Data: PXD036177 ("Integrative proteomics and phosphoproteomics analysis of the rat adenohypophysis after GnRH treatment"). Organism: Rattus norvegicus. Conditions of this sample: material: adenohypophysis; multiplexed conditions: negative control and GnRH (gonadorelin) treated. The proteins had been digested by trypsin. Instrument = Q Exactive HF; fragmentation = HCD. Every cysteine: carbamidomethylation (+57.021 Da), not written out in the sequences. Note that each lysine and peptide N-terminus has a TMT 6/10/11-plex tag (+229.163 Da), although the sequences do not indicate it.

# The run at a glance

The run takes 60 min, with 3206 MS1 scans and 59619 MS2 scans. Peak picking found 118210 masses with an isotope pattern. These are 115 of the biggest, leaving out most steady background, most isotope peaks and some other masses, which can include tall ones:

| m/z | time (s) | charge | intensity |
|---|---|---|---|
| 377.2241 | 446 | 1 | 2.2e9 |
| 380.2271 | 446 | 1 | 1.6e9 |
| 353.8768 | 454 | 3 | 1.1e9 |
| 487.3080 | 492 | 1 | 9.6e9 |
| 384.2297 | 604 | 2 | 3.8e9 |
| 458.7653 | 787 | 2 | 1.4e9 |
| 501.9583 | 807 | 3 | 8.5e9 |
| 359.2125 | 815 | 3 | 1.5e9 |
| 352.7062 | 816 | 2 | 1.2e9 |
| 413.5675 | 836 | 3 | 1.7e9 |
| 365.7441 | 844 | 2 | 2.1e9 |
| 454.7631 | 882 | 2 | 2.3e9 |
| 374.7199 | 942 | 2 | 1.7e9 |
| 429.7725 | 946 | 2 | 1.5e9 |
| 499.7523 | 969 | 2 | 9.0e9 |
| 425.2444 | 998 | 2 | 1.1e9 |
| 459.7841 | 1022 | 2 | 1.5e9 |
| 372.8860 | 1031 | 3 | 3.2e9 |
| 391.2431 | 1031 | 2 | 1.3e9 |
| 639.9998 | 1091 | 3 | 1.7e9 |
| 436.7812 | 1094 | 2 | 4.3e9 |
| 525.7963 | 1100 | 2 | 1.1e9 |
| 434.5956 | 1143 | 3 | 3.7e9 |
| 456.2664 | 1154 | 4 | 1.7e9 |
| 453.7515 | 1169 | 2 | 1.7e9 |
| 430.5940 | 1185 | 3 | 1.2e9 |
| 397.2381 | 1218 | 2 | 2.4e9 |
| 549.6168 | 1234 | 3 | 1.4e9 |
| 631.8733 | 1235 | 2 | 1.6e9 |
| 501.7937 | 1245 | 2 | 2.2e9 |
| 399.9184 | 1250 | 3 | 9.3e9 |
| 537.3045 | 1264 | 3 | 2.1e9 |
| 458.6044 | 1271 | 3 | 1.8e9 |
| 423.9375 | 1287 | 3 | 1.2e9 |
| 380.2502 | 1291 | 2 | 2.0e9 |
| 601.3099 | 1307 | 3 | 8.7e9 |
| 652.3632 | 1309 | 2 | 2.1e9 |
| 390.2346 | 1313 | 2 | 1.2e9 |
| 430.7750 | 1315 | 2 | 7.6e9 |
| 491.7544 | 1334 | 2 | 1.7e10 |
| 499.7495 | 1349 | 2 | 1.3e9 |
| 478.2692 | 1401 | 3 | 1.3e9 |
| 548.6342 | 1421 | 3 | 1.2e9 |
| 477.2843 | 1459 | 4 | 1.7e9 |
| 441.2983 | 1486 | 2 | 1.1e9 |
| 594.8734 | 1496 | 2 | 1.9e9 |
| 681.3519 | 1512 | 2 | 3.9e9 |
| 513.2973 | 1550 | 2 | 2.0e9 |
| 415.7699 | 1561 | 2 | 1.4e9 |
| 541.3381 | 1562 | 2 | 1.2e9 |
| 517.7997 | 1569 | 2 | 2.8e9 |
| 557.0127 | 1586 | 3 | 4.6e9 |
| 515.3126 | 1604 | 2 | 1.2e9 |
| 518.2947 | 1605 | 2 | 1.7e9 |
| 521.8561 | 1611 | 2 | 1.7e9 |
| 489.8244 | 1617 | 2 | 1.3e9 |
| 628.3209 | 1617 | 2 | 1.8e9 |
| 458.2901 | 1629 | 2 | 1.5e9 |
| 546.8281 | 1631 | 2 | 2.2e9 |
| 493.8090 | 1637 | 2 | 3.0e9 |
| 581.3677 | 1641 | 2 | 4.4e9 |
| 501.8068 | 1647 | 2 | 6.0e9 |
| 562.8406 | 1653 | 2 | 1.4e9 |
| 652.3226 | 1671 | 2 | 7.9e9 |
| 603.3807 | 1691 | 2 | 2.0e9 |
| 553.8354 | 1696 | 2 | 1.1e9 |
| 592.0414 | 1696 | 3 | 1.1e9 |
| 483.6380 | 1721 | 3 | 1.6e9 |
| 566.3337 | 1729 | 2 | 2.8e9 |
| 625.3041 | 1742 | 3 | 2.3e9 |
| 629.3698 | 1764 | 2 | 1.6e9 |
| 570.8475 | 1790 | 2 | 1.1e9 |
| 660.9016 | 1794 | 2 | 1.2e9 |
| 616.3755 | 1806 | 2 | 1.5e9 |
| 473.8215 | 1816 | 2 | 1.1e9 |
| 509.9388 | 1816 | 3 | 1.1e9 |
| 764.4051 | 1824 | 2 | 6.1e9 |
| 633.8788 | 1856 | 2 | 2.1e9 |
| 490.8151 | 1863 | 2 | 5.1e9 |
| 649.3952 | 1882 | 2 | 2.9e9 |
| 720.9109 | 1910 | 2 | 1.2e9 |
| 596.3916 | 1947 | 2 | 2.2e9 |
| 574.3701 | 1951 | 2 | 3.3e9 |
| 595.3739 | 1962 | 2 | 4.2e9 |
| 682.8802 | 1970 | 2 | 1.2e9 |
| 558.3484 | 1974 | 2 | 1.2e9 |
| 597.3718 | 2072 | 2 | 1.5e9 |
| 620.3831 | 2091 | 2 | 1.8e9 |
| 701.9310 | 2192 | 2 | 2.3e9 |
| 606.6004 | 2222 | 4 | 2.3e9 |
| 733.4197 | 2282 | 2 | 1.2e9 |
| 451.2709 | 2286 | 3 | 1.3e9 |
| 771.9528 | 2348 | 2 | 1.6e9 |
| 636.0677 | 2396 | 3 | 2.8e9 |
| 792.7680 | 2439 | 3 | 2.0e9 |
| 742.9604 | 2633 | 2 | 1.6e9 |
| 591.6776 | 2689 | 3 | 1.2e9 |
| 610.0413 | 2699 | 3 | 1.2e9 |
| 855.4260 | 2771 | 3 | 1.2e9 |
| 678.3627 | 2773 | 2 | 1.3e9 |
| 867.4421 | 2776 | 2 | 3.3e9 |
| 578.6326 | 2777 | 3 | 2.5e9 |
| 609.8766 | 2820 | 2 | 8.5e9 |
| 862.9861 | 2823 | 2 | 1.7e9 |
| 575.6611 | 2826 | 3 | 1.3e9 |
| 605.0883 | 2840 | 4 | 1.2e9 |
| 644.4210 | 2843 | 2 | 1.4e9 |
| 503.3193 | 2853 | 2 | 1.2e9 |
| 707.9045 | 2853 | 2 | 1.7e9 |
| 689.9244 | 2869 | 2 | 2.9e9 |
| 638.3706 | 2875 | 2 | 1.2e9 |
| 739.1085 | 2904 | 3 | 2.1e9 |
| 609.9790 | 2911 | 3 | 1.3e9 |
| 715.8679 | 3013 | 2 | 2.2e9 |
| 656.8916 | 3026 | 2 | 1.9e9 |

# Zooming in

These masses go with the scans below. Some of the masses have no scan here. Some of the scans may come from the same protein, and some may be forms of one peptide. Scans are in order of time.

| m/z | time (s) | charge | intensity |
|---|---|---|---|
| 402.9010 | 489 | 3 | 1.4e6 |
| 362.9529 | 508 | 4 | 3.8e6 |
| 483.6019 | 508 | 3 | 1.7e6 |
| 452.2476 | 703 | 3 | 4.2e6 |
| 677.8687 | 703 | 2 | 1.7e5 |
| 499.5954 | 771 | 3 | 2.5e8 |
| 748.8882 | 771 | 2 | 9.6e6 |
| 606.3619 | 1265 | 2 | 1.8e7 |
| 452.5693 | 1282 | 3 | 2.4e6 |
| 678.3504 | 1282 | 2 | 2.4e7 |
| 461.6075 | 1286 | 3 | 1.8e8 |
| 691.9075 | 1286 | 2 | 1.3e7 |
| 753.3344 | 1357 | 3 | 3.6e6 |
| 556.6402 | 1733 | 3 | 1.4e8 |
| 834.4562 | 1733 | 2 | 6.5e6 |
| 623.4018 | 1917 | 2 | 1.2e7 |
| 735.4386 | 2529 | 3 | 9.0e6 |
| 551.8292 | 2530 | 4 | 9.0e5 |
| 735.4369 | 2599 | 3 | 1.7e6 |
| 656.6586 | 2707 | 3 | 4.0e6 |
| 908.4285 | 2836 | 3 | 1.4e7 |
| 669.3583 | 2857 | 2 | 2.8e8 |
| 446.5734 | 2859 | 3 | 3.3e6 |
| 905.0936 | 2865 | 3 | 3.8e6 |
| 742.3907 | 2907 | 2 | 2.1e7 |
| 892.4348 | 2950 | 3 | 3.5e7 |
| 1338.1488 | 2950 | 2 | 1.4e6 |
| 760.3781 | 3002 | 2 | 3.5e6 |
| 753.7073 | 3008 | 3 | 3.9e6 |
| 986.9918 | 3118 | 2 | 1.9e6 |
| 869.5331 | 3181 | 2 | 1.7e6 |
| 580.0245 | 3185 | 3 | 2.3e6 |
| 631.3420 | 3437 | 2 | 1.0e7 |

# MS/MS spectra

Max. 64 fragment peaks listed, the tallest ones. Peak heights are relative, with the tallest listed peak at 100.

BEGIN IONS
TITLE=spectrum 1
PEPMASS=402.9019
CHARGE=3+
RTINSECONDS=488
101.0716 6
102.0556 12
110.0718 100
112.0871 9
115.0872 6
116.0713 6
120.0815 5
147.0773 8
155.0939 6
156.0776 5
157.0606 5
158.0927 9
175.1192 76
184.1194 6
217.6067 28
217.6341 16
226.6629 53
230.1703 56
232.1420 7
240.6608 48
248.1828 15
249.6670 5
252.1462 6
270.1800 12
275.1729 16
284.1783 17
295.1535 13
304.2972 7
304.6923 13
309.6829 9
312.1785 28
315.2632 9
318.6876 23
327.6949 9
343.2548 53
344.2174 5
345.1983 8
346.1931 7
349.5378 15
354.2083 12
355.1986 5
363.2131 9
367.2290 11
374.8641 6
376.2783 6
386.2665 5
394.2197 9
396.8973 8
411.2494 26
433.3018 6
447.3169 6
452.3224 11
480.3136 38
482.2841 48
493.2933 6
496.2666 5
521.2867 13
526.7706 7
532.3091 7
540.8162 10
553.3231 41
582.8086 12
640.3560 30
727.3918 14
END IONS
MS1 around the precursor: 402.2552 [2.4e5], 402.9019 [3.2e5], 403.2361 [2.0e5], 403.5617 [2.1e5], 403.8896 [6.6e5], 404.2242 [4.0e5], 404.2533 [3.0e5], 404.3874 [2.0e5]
Peptide call: LHSSAAVHR 99%
From: RCG59919 (Cbx6, A6HSU4)
Fragment ions:
110.0718,imm(H)
112.0871,imm(R-NH3)
158.0927,y1-NH3
175.1192,y1
230.1703,intact tag
240.6608,b2^2+
275.1729,b3-H2O^2+
284.1783,b3^2+
295.1535,y2-NH3
312.1785,y2
315.2632,a1
318.6876,b4-H2O^2+
327.6949,b4^2+
343.2548,b1
354.2083,b5-H2O^2+
363.2131,b5^2+
394.2197,y3-NH3
396.8973,precursor-H2O^3+
411.2494,y3
452.3224,a2
480.3136,b2
482.2841,y4
553.3231,y5
640.3560,y6
727.3918,y7

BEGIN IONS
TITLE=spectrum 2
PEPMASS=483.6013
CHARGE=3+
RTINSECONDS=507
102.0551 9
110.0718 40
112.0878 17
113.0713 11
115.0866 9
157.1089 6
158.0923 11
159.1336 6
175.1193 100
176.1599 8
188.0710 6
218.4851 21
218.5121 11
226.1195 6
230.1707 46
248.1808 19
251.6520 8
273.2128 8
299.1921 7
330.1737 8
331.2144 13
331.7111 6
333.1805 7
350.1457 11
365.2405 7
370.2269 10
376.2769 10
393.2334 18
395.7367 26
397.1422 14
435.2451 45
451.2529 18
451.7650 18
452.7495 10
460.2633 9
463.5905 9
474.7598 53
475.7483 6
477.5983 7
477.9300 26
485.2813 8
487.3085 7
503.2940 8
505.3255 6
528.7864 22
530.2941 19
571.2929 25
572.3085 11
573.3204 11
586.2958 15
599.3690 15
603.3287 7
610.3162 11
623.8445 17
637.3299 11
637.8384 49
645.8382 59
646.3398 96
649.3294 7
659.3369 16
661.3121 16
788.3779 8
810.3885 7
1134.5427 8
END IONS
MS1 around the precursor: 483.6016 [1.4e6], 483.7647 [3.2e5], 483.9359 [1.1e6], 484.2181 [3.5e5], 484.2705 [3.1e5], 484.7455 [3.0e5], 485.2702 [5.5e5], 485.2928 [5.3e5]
Peptide call: YHEEKER 99%
From: Splicing factor 3a, subunit 3 (Sf3a3, Q4KLI7)
Fragment ions:
102.0551,imm(E)
110.0718,imm(H)
112.0878,imm(R-NH3)
157.1089,y1-H2O
158.0923,y1-NH3
175.1193,y1
230.1707,intact tag
330.1737,b3^2+
331.2144,y3^2+
365.2405,a1
393.2334,b1
395.7367,y4^2+
451.2529,y5-H2O^2+
460.2633,y5^2+
477.5983,precursor-H2O^3+
477.9300,precursor-NH3^3+
528.7864,y6^2+
530.2941,b2
573.3204,b5^2+
637.8384,b6^2+
659.3369,b3
788.3779,b4

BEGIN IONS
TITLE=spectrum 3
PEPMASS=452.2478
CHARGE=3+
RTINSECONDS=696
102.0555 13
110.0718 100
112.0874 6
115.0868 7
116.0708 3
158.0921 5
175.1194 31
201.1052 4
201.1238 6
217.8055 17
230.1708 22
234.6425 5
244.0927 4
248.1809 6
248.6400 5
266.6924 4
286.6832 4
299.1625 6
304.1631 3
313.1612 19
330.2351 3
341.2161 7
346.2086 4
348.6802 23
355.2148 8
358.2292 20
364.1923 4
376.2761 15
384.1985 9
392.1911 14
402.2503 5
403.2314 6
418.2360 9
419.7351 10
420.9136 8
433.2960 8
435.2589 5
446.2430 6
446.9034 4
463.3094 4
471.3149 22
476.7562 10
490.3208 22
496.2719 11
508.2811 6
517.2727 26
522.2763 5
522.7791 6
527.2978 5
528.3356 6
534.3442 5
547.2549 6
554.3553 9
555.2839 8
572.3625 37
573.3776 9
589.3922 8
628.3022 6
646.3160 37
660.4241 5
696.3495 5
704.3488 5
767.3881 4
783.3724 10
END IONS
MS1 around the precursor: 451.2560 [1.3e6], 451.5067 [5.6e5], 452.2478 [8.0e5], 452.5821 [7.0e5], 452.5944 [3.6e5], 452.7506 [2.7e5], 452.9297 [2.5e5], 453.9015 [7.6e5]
Peptide call: QLTHENVQ[Deamidated]R 95%
From: Splicing factor 3a, subunit 3 (Sf3a3, Q4KLI7)
Fragment ions:
102.0555,imm(E)
110.0718,imm(H)
112.0874,imm(R-NH3)
158.0921,y1-NH3
175.1194,y1
230.1708,intact tag
244.0927,int. EN
304.1631,y2
330.2351,a1
346.2086,b4-H2O^2+
355.2148,b4^2+
358.2292,b1
392.1911,y6^2+
403.2314,y3
419.7351,b5^2+
446.2430,precursor-H2O^3+
471.3149,b2
476.7562,b6^2+
517.2727,y4
554.3553,b3-H2O
572.3625,b3
628.3022,y5-H2O
646.3160,y5
783.3724,y6

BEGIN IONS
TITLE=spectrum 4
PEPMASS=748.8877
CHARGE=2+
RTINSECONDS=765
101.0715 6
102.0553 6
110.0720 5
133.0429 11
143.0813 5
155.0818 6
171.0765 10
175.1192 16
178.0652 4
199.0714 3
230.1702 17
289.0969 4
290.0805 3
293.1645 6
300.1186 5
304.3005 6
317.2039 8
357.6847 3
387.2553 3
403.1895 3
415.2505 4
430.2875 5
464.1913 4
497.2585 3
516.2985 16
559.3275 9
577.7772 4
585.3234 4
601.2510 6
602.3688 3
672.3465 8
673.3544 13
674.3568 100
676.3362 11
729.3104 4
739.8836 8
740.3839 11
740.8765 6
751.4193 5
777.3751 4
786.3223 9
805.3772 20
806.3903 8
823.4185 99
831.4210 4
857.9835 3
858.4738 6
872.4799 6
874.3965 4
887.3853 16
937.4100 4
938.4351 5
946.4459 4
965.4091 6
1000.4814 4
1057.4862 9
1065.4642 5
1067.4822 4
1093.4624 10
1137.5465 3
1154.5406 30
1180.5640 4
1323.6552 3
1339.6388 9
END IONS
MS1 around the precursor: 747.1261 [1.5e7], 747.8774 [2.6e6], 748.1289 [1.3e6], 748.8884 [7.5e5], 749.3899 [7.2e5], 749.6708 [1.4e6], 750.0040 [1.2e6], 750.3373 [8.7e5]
Peptide call: SLEDPQTHANR 99%
From: Heat shock protein HSP 90-alpha (Hsp90aa1, P82995)
Fragment ions:
101.0715,imm(Q)
102.0553,imm(E)
110.0720,imm(H)
175.1192,y1
230.1702,intact tag
317.2039,b1
430.2875,b2
497.2585,y4
559.3275,b3
674.3568,b4
739.8836,precursor-H2O^2+
740.3839,precursor-NH3^2+
806.3903,y7-NH3
823.4185,y7
938.4351,y8
1067.4822,y9
1180.5640,y10

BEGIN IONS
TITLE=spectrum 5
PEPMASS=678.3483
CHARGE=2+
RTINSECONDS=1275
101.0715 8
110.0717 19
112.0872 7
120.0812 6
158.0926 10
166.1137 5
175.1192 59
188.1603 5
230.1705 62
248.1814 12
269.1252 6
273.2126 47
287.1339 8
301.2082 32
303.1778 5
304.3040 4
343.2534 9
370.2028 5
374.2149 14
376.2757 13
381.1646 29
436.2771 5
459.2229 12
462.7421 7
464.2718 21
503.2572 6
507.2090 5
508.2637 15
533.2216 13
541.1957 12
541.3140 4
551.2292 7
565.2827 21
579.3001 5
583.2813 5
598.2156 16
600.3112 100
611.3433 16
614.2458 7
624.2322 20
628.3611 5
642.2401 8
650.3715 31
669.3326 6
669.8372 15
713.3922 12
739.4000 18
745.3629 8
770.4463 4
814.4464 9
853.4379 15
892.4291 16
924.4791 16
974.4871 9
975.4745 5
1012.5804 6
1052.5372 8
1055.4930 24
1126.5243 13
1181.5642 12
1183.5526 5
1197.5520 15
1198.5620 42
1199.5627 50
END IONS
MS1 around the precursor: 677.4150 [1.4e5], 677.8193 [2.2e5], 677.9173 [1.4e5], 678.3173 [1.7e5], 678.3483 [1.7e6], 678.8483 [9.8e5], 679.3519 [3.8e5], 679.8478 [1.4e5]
Peptide call: AYFQNAQER 99%
From: Apolipoprotein A-II (Apoa2, P04638)
Fragment ions:
101.0715,imm(Q)
112.0872,imm(R-NH3)
120.0812,imm(F)
158.0926,y1-NH3
175.1192,y1
230.1705,intact tag
273.2126,a1
287.1339,y2-NH3
301.2082,b1
436.2771,a2
464.2718,b2
503.2572,y4
611.3433,b3
669.8372,precursor-NH3^2+
739.4000,b4
745.3629,y6
853.4379,b5
892.4291,y7
924.4791,b6
1052.5372,b7
1055.4930,y8

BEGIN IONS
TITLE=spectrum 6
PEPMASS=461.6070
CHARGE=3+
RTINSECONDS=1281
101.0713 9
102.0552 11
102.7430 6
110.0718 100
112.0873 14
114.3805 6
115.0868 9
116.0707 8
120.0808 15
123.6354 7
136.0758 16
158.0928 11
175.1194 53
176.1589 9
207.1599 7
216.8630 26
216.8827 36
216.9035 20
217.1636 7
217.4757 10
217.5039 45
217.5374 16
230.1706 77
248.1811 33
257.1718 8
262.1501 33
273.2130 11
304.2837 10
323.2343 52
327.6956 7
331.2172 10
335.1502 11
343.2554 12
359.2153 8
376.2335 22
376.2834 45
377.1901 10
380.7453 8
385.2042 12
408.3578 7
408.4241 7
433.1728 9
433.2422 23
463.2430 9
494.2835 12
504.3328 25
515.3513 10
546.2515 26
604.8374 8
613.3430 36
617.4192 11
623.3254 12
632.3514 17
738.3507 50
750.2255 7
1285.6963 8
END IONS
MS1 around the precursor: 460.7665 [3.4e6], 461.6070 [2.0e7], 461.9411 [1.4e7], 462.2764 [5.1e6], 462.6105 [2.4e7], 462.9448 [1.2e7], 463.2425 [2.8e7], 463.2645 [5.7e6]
Peptide call: TYEDLKR 95%
From: Splicing factor 3a, subunit 3 (Sf3a3, Q4KLI7)
Fragment ions:
102.0552,imm(E)
112.0873,imm(R-NH3)
136.0758,imm(Y)
158.0928,y1-NH3
175.1194,y1
230.1706,intact tag
323.2343,y3^2+
331.2172,b1
380.7453,y4^2+
494.2835,b2
515.3513,y2-NH3
623.3254,b3
738.3507,b4

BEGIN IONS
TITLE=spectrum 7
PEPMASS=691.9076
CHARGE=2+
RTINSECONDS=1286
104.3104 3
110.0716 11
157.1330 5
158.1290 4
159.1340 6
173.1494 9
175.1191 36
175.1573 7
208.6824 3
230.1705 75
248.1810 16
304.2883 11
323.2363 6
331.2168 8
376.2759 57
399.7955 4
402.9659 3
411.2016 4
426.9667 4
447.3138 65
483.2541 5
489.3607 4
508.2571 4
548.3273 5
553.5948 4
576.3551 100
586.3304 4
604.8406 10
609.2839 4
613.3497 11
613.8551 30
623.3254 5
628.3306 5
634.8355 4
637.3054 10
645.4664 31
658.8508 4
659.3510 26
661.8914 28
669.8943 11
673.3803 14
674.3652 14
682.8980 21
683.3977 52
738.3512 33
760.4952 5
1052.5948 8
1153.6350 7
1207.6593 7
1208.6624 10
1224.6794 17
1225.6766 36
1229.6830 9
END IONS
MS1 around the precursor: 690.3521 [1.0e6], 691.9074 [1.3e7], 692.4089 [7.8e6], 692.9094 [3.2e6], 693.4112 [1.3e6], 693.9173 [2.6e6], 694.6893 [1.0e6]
The same neutral mass as scan 6, in a different charge state and at about the same time. The peaks in common include that scan's b1, b3, b4 and y1.
Peptide call: TYEDLKR 70%
From: Splicing factor 3a, subunit 3 (Sf3a3, Q4KLI7), if the peptide is right
Fragment ions:
175.1191,y1
230.1705,intact tag
331.2168,b1
604.8406,b6^2+
623.3254,b3
645.4664,y3
682.8980,precursor-H2O^2+
683.3977,precursor-NH3^2+
738.3512,b4
760.4952,y4
1052.5948,y6

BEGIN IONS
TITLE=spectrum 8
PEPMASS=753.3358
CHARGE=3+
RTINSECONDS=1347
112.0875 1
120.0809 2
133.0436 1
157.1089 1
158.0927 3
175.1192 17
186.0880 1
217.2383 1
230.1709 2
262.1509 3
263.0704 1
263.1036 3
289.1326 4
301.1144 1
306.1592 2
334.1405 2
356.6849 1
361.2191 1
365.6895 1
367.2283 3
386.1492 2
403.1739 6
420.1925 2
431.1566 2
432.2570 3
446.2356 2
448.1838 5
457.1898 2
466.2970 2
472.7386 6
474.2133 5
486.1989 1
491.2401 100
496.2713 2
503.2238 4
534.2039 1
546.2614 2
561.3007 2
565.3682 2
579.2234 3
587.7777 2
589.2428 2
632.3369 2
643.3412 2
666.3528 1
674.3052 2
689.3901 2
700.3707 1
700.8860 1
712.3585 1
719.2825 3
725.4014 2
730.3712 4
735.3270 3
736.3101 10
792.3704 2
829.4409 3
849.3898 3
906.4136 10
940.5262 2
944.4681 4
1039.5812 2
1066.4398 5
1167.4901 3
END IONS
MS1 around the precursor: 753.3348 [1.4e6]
Peptide call: HEFSVDM[Oxidation]TCGGCAEAVSR 99%
From: Copper transport protein ATOX1 (Atox1, Q9WUC4)
Fragment ions:
112.0875,imm(R-NH3)
120.0809,imm(F)
133.0436,imm(C(cam))
157.1089,y1-H2O
158.0927,y1-NH3
175.1192,y1
230.1709,intact tag
262.1509,y2
356.6849,b4-H2O^2+
361.2191,y3
365.6895,b4^2+
367.2283,b1
432.2570,y4
472.7386,b6^2+
496.2713,b2
546.2614,b7^2+
561.3007,y5
587.7777,b8-H2O^2+
632.3369,y6
643.3412,b3
712.3585,b4-H2O
730.3712,b4
792.3704,y7
829.4409,b5
849.3898,y8
906.4136,y9
944.4681,b6
1066.4398,y10
1167.4901,y11

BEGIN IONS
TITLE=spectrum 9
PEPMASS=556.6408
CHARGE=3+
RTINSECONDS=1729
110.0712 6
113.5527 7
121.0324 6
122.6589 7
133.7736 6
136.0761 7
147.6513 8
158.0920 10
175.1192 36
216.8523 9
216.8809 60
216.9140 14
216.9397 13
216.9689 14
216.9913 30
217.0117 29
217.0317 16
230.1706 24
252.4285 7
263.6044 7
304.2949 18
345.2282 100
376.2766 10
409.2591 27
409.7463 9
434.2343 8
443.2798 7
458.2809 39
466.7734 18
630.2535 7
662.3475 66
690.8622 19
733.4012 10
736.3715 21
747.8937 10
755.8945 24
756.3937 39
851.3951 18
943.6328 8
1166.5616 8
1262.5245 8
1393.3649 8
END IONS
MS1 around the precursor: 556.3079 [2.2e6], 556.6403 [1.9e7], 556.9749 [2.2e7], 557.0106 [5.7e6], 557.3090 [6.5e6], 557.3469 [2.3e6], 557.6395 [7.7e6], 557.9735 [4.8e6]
Peptide call: DLYDDKDGLR 99%
From: Splicing factor 3a, subunit 3 (Sf3a3, Q4KLI7)
Fragment ions:
136.0761,imm(Y)
158.0920,y1-NH3
175.1192,y1
230.1706,intact tag
345.2282,y3
409.2591,y5^2+
458.2809,b2
466.7734,y6^2+
662.3475,b7^2+
690.8622,b8^2+
736.3715,b4
851.3951,b5

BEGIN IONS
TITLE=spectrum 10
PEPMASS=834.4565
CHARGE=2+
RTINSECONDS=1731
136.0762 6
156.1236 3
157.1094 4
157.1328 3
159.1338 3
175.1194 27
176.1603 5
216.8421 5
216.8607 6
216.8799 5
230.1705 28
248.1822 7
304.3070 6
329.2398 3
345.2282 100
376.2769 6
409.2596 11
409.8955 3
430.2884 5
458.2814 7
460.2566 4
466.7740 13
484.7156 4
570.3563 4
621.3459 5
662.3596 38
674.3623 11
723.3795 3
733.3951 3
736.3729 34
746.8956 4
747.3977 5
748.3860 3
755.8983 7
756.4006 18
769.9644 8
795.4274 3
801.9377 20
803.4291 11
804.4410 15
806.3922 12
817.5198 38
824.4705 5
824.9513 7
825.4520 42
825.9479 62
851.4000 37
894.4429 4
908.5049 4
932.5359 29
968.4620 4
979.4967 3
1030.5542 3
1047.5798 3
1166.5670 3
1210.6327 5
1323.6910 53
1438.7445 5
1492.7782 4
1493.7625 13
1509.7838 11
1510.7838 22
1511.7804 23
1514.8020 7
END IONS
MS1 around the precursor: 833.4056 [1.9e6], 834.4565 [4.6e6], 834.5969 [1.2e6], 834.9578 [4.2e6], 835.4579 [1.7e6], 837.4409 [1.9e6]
The same neutral mass as scan 9, in a different charge state and at about the same time. Shared peaks include scan 9's b2, b4, b5, y1, y3, y5^2+ and y6^2+.
Peptide call: DLYDDKDGLR 99%
From: Splicing factor 3a, subunit 3 (Sf3a3, Q4KLI7)
Fragment ions:
136.0762,imm(Y)
157.1094,y1-H2O
175.1194,y1
230.1705,intact tag
345.2282,y3
409.2596,y5^2+
430.2884,a2
458.2814,b2
460.2566,y4
466.7740,y6^2+
621.3459,b3
662.3596,y9^2+
736.3729,b4
747.3977,b9^2+
817.5198,y5
825.4520,precursor-H2O^2+
825.9479,precursor-NH3^2+
851.4000,b5
932.5359,y6
1030.5542,y7-NH3
1047.5798,y7
1210.6327,y8
1323.6910,b7

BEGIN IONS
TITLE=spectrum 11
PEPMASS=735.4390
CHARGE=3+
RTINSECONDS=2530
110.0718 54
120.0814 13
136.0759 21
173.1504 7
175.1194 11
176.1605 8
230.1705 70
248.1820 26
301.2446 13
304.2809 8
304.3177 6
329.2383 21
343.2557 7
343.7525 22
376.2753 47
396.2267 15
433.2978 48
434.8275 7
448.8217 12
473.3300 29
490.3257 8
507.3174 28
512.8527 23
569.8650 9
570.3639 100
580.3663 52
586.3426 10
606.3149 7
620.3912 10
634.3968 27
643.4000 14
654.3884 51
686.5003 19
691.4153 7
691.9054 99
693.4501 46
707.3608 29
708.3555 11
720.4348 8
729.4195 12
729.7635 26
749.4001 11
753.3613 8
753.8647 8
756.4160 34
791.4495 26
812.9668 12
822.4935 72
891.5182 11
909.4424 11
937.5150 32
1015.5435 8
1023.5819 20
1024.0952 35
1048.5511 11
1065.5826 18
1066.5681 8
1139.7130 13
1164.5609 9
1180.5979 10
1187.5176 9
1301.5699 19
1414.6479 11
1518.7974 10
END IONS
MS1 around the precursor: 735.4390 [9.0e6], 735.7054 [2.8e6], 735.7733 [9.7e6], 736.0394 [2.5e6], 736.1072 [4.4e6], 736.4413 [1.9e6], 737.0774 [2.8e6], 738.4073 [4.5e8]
Peptide call: VKPLQDQN[Deamidated]ELFGK 99%
From: Splicing factor 3a, subunit 3 (Sf3a3, Q4KLI7)
Fragment ions:
120.0814,imm(F)
230.1705,intact tag
301.2446,a1
329.2383,b1
343.7525,b2^2+
376.2753,y1
433.2978,y2
448.8217,b4^2+
512.8527,b5^2+
570.3639,b6^2+
580.3663,y3
634.3968,b7^2+
686.5003,b2
691.9054,b8^2+
693.4501,y4
729.4195,precursor-H2O^3+
729.7635,precursor-NH3^3+
756.4160,b9^2+
812.9668,b10^2+
822.4935,y5
937.5150,y6
1048.5511,y7-NH3
1065.5826,y7
1139.7130,b6
1180.5979,y8
1518.7974,y11

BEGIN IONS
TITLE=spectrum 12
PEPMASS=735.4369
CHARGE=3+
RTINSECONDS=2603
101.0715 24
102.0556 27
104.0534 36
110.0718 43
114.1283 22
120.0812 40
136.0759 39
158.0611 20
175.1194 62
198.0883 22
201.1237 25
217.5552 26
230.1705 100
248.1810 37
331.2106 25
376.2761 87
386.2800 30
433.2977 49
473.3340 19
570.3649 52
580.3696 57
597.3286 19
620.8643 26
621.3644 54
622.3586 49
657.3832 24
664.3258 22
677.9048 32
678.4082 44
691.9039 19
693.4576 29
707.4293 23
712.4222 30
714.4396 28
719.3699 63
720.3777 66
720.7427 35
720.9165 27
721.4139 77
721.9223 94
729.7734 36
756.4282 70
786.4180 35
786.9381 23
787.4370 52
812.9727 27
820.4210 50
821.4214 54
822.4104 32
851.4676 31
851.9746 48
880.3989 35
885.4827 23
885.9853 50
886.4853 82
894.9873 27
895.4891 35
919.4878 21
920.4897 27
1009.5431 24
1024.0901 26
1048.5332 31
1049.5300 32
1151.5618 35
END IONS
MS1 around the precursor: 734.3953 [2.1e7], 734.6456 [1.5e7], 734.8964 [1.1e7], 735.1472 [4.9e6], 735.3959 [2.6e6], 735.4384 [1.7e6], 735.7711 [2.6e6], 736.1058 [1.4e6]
Same precursor as scan 11. The peaks in common include that scan's b6^2+, b8^2+, b9^2+, b10^2+, y1, y2, y3 and y4.
Peptide call: VKPLQDQN[Deamidated]ELFGK 75%; else VKPLQDQ[Deamidated]NELFGK 20%
The fragments leave the site open.
From: Splicing factor 3a, subunit 3 (Sf3a3, Q4KLI7)
Fragment ions (top candidate):
101.0715,imm(Q)
102.0556,imm(E)
120.0812,imm(F)
230.1705,intact tag
376.2761,y1
433.2977,y2
570.3649,b6^2+
580.3696,y3
691.9039,b8^2+
693.4576,y4
756.4282,b9^2+
812.9727,b10^2+
920.4897,y6-NH3

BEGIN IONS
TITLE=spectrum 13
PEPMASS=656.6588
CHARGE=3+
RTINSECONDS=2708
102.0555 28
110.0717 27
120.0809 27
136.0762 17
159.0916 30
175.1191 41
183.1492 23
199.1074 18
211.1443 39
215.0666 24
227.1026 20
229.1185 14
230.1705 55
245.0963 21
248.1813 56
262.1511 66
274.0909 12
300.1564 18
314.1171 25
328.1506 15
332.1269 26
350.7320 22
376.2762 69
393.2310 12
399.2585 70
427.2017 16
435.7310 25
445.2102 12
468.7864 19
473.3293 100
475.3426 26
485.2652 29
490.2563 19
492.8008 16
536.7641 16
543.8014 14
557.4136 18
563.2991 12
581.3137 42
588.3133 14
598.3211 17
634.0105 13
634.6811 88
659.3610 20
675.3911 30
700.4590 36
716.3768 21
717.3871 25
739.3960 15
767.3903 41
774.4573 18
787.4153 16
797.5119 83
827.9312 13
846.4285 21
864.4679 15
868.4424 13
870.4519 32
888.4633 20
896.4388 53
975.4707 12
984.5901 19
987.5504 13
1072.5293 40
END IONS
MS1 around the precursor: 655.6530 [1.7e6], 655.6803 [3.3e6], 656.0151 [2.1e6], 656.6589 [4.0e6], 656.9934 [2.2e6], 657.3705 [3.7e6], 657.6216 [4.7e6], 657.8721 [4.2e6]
Peptide call: YSTWEPEENILDSR 99%
From: RCG59919 (Cbx6, A6HSU4)
Fragment ions:
102.0555,imm(E)
136.0762,imm(Y)
159.0916,imm(W)
175.1191,y1
230.1705,intact tag
262.1511,y2
393.2310,b1
490.2563,y4
536.7641,y9^2+
563.2991,b3-H2O
581.3137,b3
717.3871,y6
739.3960,a4
767.3903,b4
846.4285,y7
868.4424,a5
896.4388,b5
975.4707,y8
1072.5293,y9
Likely also present: GTEAAGATVVEAVPM[Oxidation]SLPPQVK (4+), giving y1 376.2762, y2 475.3426, b4 588.3133, b6 716.3768, b7 787.4153, b8 888.4633

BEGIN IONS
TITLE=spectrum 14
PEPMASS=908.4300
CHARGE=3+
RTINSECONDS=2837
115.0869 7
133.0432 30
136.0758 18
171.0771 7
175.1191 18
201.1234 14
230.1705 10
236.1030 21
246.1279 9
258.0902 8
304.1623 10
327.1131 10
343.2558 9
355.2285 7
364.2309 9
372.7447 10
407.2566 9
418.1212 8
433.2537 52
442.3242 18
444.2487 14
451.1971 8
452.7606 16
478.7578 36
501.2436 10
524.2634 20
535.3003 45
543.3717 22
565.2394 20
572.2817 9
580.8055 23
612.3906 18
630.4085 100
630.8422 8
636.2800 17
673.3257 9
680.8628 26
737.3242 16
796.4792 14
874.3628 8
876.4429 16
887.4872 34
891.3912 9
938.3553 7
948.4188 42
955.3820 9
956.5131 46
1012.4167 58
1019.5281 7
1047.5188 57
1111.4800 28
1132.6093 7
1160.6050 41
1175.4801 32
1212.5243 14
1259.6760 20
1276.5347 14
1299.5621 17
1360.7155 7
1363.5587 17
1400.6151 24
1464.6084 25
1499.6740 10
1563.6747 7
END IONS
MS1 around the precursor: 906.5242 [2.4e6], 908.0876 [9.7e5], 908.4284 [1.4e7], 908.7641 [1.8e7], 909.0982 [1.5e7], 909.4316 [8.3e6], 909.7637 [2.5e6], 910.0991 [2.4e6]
Peptide call: LVTSPCCIVTSTYGW[Dioxidation]TANM[Oxidation]ER 90%
From: Heat shock protein HSP 90-alpha (Hsp90aa1, P82995)
Fragment ions:
133.0432,imm(C(cam))
136.0758,imm(Y)
175.1191,y1
201.1234,int. VT
230.1705,intact tag
258.0902,int. PC
304.1623,y2
343.2558,b1
418.1212,int. PCC
442.3242,b2
451.1971,y3
501.2436,y4-CH4SO
543.3717,b3
565.2394,y4
572.2817,y5-CH4SO
612.3906,b4-H2O
630.4085,b4
636.2800,y5
673.3257,y6-CH4SO
737.3242,y6
887.4872,b6
891.3912,y7-CH4SO
948.4188,y8-CH4SO
1012.4167,y8
1019.5281,a7
1047.5188,b7
1111.4800,y9-CH4SO
1132.6093,a8
1160.6050,b8
1175.4801,y9
1212.5243,y10-CH4SO
1259.6760,b9
1276.5347,y10
1299.5621,y11-CH4SO
1360.7155,b10
1363.5587,y11
1400.6151,y12-CH4SO
1464.6084,y12
1499.6740,y13-CH4SO
1563.6747,y13

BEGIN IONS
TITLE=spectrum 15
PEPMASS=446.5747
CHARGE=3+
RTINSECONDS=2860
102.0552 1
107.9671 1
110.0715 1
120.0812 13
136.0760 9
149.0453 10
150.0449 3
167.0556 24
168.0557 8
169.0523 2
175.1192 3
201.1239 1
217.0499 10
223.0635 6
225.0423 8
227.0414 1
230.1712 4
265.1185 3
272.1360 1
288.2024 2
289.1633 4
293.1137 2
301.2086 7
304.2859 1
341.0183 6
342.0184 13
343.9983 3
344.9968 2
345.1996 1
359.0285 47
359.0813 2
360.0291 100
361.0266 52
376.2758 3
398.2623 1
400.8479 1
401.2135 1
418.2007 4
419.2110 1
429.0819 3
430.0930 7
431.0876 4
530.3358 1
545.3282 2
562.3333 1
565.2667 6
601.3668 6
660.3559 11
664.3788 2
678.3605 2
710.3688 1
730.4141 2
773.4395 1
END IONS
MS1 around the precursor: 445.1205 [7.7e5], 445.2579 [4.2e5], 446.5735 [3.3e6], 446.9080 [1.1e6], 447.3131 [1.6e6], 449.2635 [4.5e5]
Peptide call: APFDLFENR 90%
From: Heat shock protein HSP 90-alpha (Hsp90aa1, P82995)
Fragment ions:
102.0552,imm(E)
120.0812,imm(F)
175.1192,y1
230.1712,intact tag
272.1360,y2-NH3
289.1633,y2
301.2086,b1
398.2623,b2
418.2007,y3
545.3282,b3
565.2667,y4
660.3559,b4
678.3605,y5
773.4395,b5

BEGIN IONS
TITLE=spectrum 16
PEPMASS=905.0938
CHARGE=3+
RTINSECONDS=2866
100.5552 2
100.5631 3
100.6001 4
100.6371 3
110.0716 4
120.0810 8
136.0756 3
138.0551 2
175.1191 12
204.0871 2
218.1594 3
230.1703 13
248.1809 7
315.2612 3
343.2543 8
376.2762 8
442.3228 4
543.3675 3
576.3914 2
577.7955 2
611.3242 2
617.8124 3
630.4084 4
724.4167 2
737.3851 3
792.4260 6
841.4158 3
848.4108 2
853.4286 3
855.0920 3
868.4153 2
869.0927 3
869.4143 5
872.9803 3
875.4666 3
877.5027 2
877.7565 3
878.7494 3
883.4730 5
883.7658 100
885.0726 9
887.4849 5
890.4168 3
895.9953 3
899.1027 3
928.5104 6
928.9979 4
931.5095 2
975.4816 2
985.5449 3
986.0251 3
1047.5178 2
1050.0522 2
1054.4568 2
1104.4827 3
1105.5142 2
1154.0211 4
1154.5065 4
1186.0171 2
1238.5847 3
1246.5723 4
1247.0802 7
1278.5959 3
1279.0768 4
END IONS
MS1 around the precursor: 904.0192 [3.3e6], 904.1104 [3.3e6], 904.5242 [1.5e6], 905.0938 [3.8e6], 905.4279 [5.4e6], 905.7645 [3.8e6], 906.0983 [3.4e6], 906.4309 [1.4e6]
Peptide call: LVTSPCCIVTSTYGWTANM[Oxidation]ER + a sodium ion in place of a proton (+21.982 Da) (site open) 30%; else LVTSPCCIVTSTYGW[Oxidation]TANMER with a sodium ion in place of a proton (+21.982 Da); the site is not settled 5%
The fragments leave the site open.
From: Heat shock protein HSP 90-alpha (Hsp90aa1, P82995), if the peptide is right
Fragment ions (top candidate):
136.0756,imm(Y)
175.1191,y1
230.1703,intact tag
315.2612,a1
343.2543,b1
442.3228,b2
543.3675,b3
630.4084,b4
887.4849,b6
1047.5178,b7
1186.0171,y20^2+

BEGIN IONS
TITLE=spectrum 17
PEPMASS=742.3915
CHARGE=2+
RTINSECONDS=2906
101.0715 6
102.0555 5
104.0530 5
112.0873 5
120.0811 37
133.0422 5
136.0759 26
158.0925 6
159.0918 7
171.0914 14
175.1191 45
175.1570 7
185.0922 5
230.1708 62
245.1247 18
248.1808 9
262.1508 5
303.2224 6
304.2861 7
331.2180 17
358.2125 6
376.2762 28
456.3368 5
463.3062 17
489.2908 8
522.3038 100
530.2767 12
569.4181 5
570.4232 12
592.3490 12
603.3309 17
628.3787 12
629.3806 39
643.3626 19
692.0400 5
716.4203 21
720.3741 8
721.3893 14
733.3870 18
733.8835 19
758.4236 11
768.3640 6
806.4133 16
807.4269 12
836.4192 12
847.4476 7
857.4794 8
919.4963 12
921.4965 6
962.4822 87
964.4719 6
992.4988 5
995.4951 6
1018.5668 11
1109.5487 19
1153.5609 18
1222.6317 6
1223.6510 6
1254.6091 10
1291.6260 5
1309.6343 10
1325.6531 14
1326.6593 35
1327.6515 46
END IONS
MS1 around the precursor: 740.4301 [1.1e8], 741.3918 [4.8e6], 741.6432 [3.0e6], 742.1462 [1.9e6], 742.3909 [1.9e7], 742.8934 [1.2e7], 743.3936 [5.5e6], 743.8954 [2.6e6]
Peptide call: TGTNLMDFLSR 99%
From: Apolipoprotein A-II (Apoa2, P04638)
Fragment ions:
104.0530,imm(M)
112.0873,imm(R-NH3)
120.0811,imm(F)
158.0925,y1-NH3
175.1191,y1
230.1708,intact tag
245.1247,y2-NH3
262.1508,y2
303.2224,a1
331.2180,b1
358.2125,y3-NH3
489.2908,b3
522.3038,y4
603.3309,b4
716.4203,b5
733.3870,precursor-H2O^2+
733.8835,precursor-NH3^2+
768.3640,y6
847.4476,b6
962.4822,b7
995.4951,y8
1109.5487,b8
1153.5609,y10
1222.6317,b9

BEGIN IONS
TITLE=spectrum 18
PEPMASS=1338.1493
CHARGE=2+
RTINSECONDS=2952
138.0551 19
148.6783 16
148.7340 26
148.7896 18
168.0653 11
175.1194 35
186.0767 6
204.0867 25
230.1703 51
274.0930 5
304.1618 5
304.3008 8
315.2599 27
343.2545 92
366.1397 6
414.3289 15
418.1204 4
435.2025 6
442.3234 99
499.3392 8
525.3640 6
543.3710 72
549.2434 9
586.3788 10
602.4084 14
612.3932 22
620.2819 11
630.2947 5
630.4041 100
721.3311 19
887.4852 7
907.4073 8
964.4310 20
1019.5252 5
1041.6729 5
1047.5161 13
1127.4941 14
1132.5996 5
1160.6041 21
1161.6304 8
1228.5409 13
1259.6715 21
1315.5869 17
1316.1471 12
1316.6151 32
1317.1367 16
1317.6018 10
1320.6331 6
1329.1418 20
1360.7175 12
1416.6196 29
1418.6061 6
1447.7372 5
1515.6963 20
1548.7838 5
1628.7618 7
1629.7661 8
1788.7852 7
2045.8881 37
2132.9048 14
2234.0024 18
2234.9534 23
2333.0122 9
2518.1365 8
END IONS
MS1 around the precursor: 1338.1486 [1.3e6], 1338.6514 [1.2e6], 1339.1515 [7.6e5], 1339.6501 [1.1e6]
Relative to scan 14, the neutral mass is about 47.98 Da lighter. The peaks in common include scan 14's b4, b6, b7, b8, b9, b10, y1 and y2. Moved by the same mass: scan 14's y8 to 964.4310, y9 to 1127.4941, y10 to 1228.5409, y11 to 1315.5869, y12 to 1416.6196.
Peptide call: LVTSPCCIVTSTYGWTANMER 99%
From: Heat shock protein HSP 90-alpha (Hsp90aa1, P82995)
Fragment ions:
175.1194,y1
230.1703,intact tag
304.1618,y2
315.2599,a1
343.2545,b1
414.3289,a2
418.1204,int. PCC
435.2025,y3
442.3234,b2
525.3640,b3-H2O
543.3710,b3
549.2434,y4
602.4084,a4
612.3932,b4-H2O
620.2819,y5
630.4041,b4
721.3311,y6
887.4852,b6
907.4073,y7
964.4310,y8
1019.5252,a7
1047.5161,b7
1127.4941,y9
1132.5996,a8
1160.6041,b8
1228.5409,y10
1259.6715,b9
1315.5869,y11
1329.1418,precursor-H2O^2+
1360.7175,b10
1416.6196,y12
1447.7372,b11
1515.6963,y13
1548.7838,b12
1628.7618,y14
1629.7661,y14 isotope
2045.8881,y17
2132.9048,y18

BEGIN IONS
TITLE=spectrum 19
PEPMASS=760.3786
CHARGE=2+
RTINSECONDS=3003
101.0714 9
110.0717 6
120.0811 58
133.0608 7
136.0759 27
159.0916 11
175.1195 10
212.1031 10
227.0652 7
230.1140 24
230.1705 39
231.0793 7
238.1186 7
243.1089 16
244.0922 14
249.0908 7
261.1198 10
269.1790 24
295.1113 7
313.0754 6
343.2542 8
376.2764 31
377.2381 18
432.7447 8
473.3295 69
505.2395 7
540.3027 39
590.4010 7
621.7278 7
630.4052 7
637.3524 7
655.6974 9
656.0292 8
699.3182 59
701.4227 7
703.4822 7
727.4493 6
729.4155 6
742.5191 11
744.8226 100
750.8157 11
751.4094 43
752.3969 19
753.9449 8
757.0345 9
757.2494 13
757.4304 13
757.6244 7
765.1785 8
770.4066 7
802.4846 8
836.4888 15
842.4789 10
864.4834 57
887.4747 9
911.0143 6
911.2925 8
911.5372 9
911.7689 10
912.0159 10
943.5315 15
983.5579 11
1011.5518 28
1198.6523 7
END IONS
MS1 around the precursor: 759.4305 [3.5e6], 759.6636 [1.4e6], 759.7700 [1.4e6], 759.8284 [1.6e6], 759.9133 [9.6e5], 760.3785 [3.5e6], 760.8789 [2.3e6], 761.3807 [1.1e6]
Peptide call: FYPNLFM[Oxidation]TQN 99%
From: Vacuolar protein-sorting-associated protein 36 (Vps36, P0C0A2)
Fragment ions:
101.0714,imm(Q)
120.0811,imm(F)
133.0608,y1
136.0759,imm(Y)
230.1705,intact tag
243.1089,y2-H2O
244.0922,y2-NH3
261.1198,y2
377.2381,b1
540.3027,b2
637.3524,b3
836.4888,a5
864.4834,b5
983.5579,a6
1011.5518,b6
Likely also present: LDGLVDTPTGYIESLPK (3+), giving y1 376.2764, y2 473.3295, y5 802.4846, b6 842.4789, b7 943.5315, b10 1198.6523

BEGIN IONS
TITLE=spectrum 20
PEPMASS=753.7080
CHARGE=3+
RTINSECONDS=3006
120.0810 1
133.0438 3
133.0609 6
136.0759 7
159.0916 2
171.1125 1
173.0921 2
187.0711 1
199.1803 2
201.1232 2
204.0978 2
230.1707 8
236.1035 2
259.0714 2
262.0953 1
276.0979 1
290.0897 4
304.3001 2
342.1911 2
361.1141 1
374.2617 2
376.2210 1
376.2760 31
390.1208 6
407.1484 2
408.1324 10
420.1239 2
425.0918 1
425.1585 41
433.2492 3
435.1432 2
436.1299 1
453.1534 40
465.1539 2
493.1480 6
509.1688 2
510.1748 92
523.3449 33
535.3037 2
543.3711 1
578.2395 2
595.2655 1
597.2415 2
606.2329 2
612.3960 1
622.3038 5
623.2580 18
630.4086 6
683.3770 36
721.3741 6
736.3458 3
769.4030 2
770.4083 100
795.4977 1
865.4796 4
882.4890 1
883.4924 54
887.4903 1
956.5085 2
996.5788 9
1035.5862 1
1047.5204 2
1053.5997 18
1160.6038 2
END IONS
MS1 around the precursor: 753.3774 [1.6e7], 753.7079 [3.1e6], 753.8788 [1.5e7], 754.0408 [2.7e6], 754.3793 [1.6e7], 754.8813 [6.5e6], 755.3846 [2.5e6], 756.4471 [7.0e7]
Against scan 18, the neutral mass is about 416.18 Da lighter. Recurring here: that scan's b3, b4, b6, b7 and b8. Shifted by that mass: scan 18's y4 to 133.0609 (y1 here), y5 to 204.0978 (y2 here).
Peptide call: LVTSPCCIVTSTYGWTAN 85%
From: Heat shock protein HSP 90-alpha (Hsp90aa1, P82995)
Fragment ions:
133.0438,imm(C(cam))
133.0609,y1
136.0759,imm(Y)
159.0916,imm(W)
187.0711,y2-NH3
204.0978,y2
230.1707,intact tag
543.3711,b3
612.3960,b4-H2O
630.4086,b4
887.4903,b6
1047.5204,b7
1160.6038,b8

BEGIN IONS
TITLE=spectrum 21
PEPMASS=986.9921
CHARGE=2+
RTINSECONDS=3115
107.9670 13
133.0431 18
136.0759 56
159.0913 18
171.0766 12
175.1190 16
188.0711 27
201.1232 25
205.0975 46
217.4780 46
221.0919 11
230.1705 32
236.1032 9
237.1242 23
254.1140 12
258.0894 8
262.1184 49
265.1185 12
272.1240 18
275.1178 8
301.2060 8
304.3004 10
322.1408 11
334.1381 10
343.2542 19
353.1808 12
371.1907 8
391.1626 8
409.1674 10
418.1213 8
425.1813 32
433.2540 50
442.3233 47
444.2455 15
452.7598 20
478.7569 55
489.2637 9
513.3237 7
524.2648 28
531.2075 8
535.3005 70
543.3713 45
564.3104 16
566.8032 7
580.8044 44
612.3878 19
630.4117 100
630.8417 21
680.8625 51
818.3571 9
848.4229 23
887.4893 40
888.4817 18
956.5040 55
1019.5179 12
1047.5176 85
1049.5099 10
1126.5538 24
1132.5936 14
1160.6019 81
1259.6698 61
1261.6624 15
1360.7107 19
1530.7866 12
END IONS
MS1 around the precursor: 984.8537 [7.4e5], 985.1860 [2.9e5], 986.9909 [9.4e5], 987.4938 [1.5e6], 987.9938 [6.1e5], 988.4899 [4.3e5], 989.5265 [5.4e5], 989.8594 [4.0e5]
Compared with scan 20, this peptide measures about 286.13 Da lighter. Recurring here: scan 20's b3, b6, b7 and b8.
Peptide call: LVTSPCCIVTSTYGW 99%
From: Heat shock protein HSP 90-alpha (Hsp90aa1, P82995)
Fragment ions:
133.0431,imm(C(cam))
136.0759,imm(Y)
159.0913,imm(W)
201.1232,int. VT
205.0975,y1
221.0919,int. YG
230.1705,intact tag
237.1242,int. TY-CO
258.0894,int. PC
262.1184,y2
265.1185,int. TY
322.1408,int. TYG
343.2542,b1
418.1213,int. PCC
425.1813,y3
442.3233,b2
531.2075,int. PCCI
543.3713,b3
612.3878,b4-H2O
887.4893,b6
1019.5179,a7
1047.5176,b7
1160.6019,b8
1259.6698,b9
1360.7107,b10
1530.7866,b12-H2O

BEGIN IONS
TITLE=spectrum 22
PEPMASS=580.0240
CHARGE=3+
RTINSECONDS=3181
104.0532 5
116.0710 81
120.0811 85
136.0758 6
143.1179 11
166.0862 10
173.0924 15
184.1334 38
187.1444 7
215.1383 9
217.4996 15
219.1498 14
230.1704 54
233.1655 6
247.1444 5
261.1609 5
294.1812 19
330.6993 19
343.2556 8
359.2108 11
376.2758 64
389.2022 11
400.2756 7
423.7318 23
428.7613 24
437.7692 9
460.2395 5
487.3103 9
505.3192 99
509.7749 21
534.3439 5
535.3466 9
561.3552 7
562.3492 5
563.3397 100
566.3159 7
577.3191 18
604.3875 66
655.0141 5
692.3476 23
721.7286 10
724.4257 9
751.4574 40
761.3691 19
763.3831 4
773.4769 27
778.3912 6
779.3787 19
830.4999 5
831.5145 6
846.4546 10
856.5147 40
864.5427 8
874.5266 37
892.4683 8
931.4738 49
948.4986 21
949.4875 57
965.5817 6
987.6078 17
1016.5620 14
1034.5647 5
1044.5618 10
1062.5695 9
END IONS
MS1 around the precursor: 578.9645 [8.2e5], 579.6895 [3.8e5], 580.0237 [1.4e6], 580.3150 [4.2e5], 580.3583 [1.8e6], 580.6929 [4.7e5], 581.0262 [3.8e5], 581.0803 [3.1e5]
Peptide call: IGYPITLFVEK 99%
From: Heat shock protein HSP 90-alpha (Hsp90aa1, P82995)
Fragment ions:
120.0811,imm(F)
136.0758,imm(Y)
187.1444,int. IT-CO
215.1383,int. IT
219.1498,int. FV-CO
230.1704,intact tag
233.1655,int. LF-CO
247.1444,int. FV
261.1609,int. LF
294.1812,y3-NH3^2+
343.2556,b1
376.2758,y1
400.2756,b2
487.3103,y2-H2O
505.3192,y2
535.3466,a3
563.3397,b3
604.3875,y3
751.4574,y4
773.4769,b5
856.5147,b6-H2O
864.5427,y5
874.5266,b6
965.5817,y6
987.6078,b7

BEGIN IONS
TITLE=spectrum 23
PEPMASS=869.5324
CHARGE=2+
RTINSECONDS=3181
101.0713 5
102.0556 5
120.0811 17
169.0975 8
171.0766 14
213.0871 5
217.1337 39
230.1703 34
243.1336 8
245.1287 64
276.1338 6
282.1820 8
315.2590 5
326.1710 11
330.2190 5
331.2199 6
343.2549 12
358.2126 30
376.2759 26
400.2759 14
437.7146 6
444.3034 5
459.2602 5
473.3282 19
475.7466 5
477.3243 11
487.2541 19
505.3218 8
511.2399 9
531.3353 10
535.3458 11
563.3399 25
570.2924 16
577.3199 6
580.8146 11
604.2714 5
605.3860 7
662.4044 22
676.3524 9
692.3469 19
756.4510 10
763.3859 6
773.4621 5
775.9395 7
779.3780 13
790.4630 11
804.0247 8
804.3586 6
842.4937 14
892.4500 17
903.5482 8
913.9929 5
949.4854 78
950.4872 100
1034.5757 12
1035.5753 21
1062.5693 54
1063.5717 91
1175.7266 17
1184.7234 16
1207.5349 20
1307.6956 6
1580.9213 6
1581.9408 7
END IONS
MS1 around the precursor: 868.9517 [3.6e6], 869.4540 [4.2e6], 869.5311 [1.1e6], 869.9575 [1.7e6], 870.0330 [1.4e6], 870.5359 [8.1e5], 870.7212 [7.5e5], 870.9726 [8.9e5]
The same neutral mass as scan 22, in a different charge state and at about the same time. Shared peaks include scan 22's b1, b2, b3, y1 and y2.
Peptide call: IGYPITLFVEK 70%
From: Heat shock protein HSP 90-alpha (Hsp90aa1, P82995), if the peptide is right
Fragment ions:
102.0556,imm(E)
120.0811,imm(F)
230.1703,intact tag
315.2590,a1
343.2549,b1
376.2759,y1
400.2759,b2
505.3218,y2
535.3458,a3
563.3399,b3
1175.7266,y8

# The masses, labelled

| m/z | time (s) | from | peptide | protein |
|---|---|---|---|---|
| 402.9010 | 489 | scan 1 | LHSSAAVHR | Cbx6 |
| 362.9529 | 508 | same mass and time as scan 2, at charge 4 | YHEEKER | Sf3a3 |
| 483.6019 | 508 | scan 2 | YHEEKER | Sf3a3 |
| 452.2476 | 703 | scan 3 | QLTHENVQ[Deamidated]R | Sf3a3 |
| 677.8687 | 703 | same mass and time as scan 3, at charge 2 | QLTHENVQ[Deamidated]R | Sf3a3 |
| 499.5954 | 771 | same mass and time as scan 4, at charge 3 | SLEDPQTHANR | Hsp90aa1 |
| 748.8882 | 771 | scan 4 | SLEDPQTHANR | Hsp90aa1 |
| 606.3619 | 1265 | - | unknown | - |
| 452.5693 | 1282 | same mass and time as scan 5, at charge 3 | AYFQNAQER | Apoa2 |
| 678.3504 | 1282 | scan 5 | AYFQNAQER | Apoa2 |
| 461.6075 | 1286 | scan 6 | TYEDLKR | Sf3a3 |
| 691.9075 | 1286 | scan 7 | TYEDLKR (uncertain) | Sf3a3, if the peptide is right |
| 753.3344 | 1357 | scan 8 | HEFSVDM[Oxidation]TCGGCAEAVSR | Atox1 |
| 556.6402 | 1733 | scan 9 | DLYDDKDGLR | Sf3a3 |
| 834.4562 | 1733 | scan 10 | DLYDDKDGLR | Sf3a3 |
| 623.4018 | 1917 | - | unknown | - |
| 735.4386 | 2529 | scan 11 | VKPLQDQN[Deamidated]ELFGK | Sf3a3 |
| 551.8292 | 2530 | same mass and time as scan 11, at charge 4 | VKPLQDQN[Deamidated]ELFGK | Sf3a3 |
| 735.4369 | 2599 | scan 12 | VKPLQDQN[Deamidated]ELFGK (site uncertain) | Sf3a3 |
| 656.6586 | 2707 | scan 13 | YSTWEPEENILDSR | Cbx6 |
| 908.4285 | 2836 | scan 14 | LVTSPCCIVTSTYGW[Dioxidation]TANM[Oxidation]ER | Hsp90aa1 |
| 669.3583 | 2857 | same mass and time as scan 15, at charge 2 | APFDLFENR | Hsp90aa1 |
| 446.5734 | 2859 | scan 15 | APFDLFENR | Hsp90aa1 |
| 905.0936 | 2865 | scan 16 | LVTSPCCIVTSTYGWTANM[Oxidation]ER + a sodium ion in place of a proton (+21.982 Da) (site open) (only a guess) | Hsp90aa1, if the peptide is right |
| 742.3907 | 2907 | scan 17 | TGTNLMDFLSR | Apoa2 |
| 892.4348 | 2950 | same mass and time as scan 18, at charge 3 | LVTSPCCIVTSTYGWTANMER | Hsp90aa1 |
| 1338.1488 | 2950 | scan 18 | LVTSPCCIVTSTYGWTANMER | Hsp90aa1 |
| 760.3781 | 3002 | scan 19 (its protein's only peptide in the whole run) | FYPNLFM[Oxidation]TQN | Vps36 (rests on one peptide) |
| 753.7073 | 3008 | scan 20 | LVTSPCCIVTSTYGWTAN | Hsp90aa1 |
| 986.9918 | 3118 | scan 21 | LVTSPCCIVTSTYGW | Hsp90aa1 |
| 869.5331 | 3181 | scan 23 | IGYPITLFVEK (uncertain) | Hsp90aa1, if the peptide is right |
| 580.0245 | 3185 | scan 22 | IGYPITLFVEK | Hsp90aa1 |
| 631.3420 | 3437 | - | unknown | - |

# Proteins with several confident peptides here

- Scans 1 and 13: 2 peptides of RCG59919 (Cbx6, A6HSU4). These scans cover residues 39-52 and 110-118 of its 414 residues.
- Scans 2, 3, 6, 9, 10, 11 and 12: 5 peptides of Splicing factor 3a, subunit 3 (Sf3a3, Q4KLI7). These scans cover residues 11-17, 59-68, 200-212, 339-347 and 491-497 of its 501 residues. Scan 7 may belong here too.
- Scans 4, 14, 15, 18, 20, 21 and 22: 6 peptides of Heat shock protein HSP 90-alpha (Hsp90aa1, P82995). These scans cover residues 214-224, 348-356, 593-613 and 678-688 of its 733 residues. Scans 16 and 23 may belong here too.
- Scans 5 and 17: 2 peptides of Apolipoprotein A-II (Apoa2, P04638). These scans cover residues 63-71 and 79-89 of its 102 residues.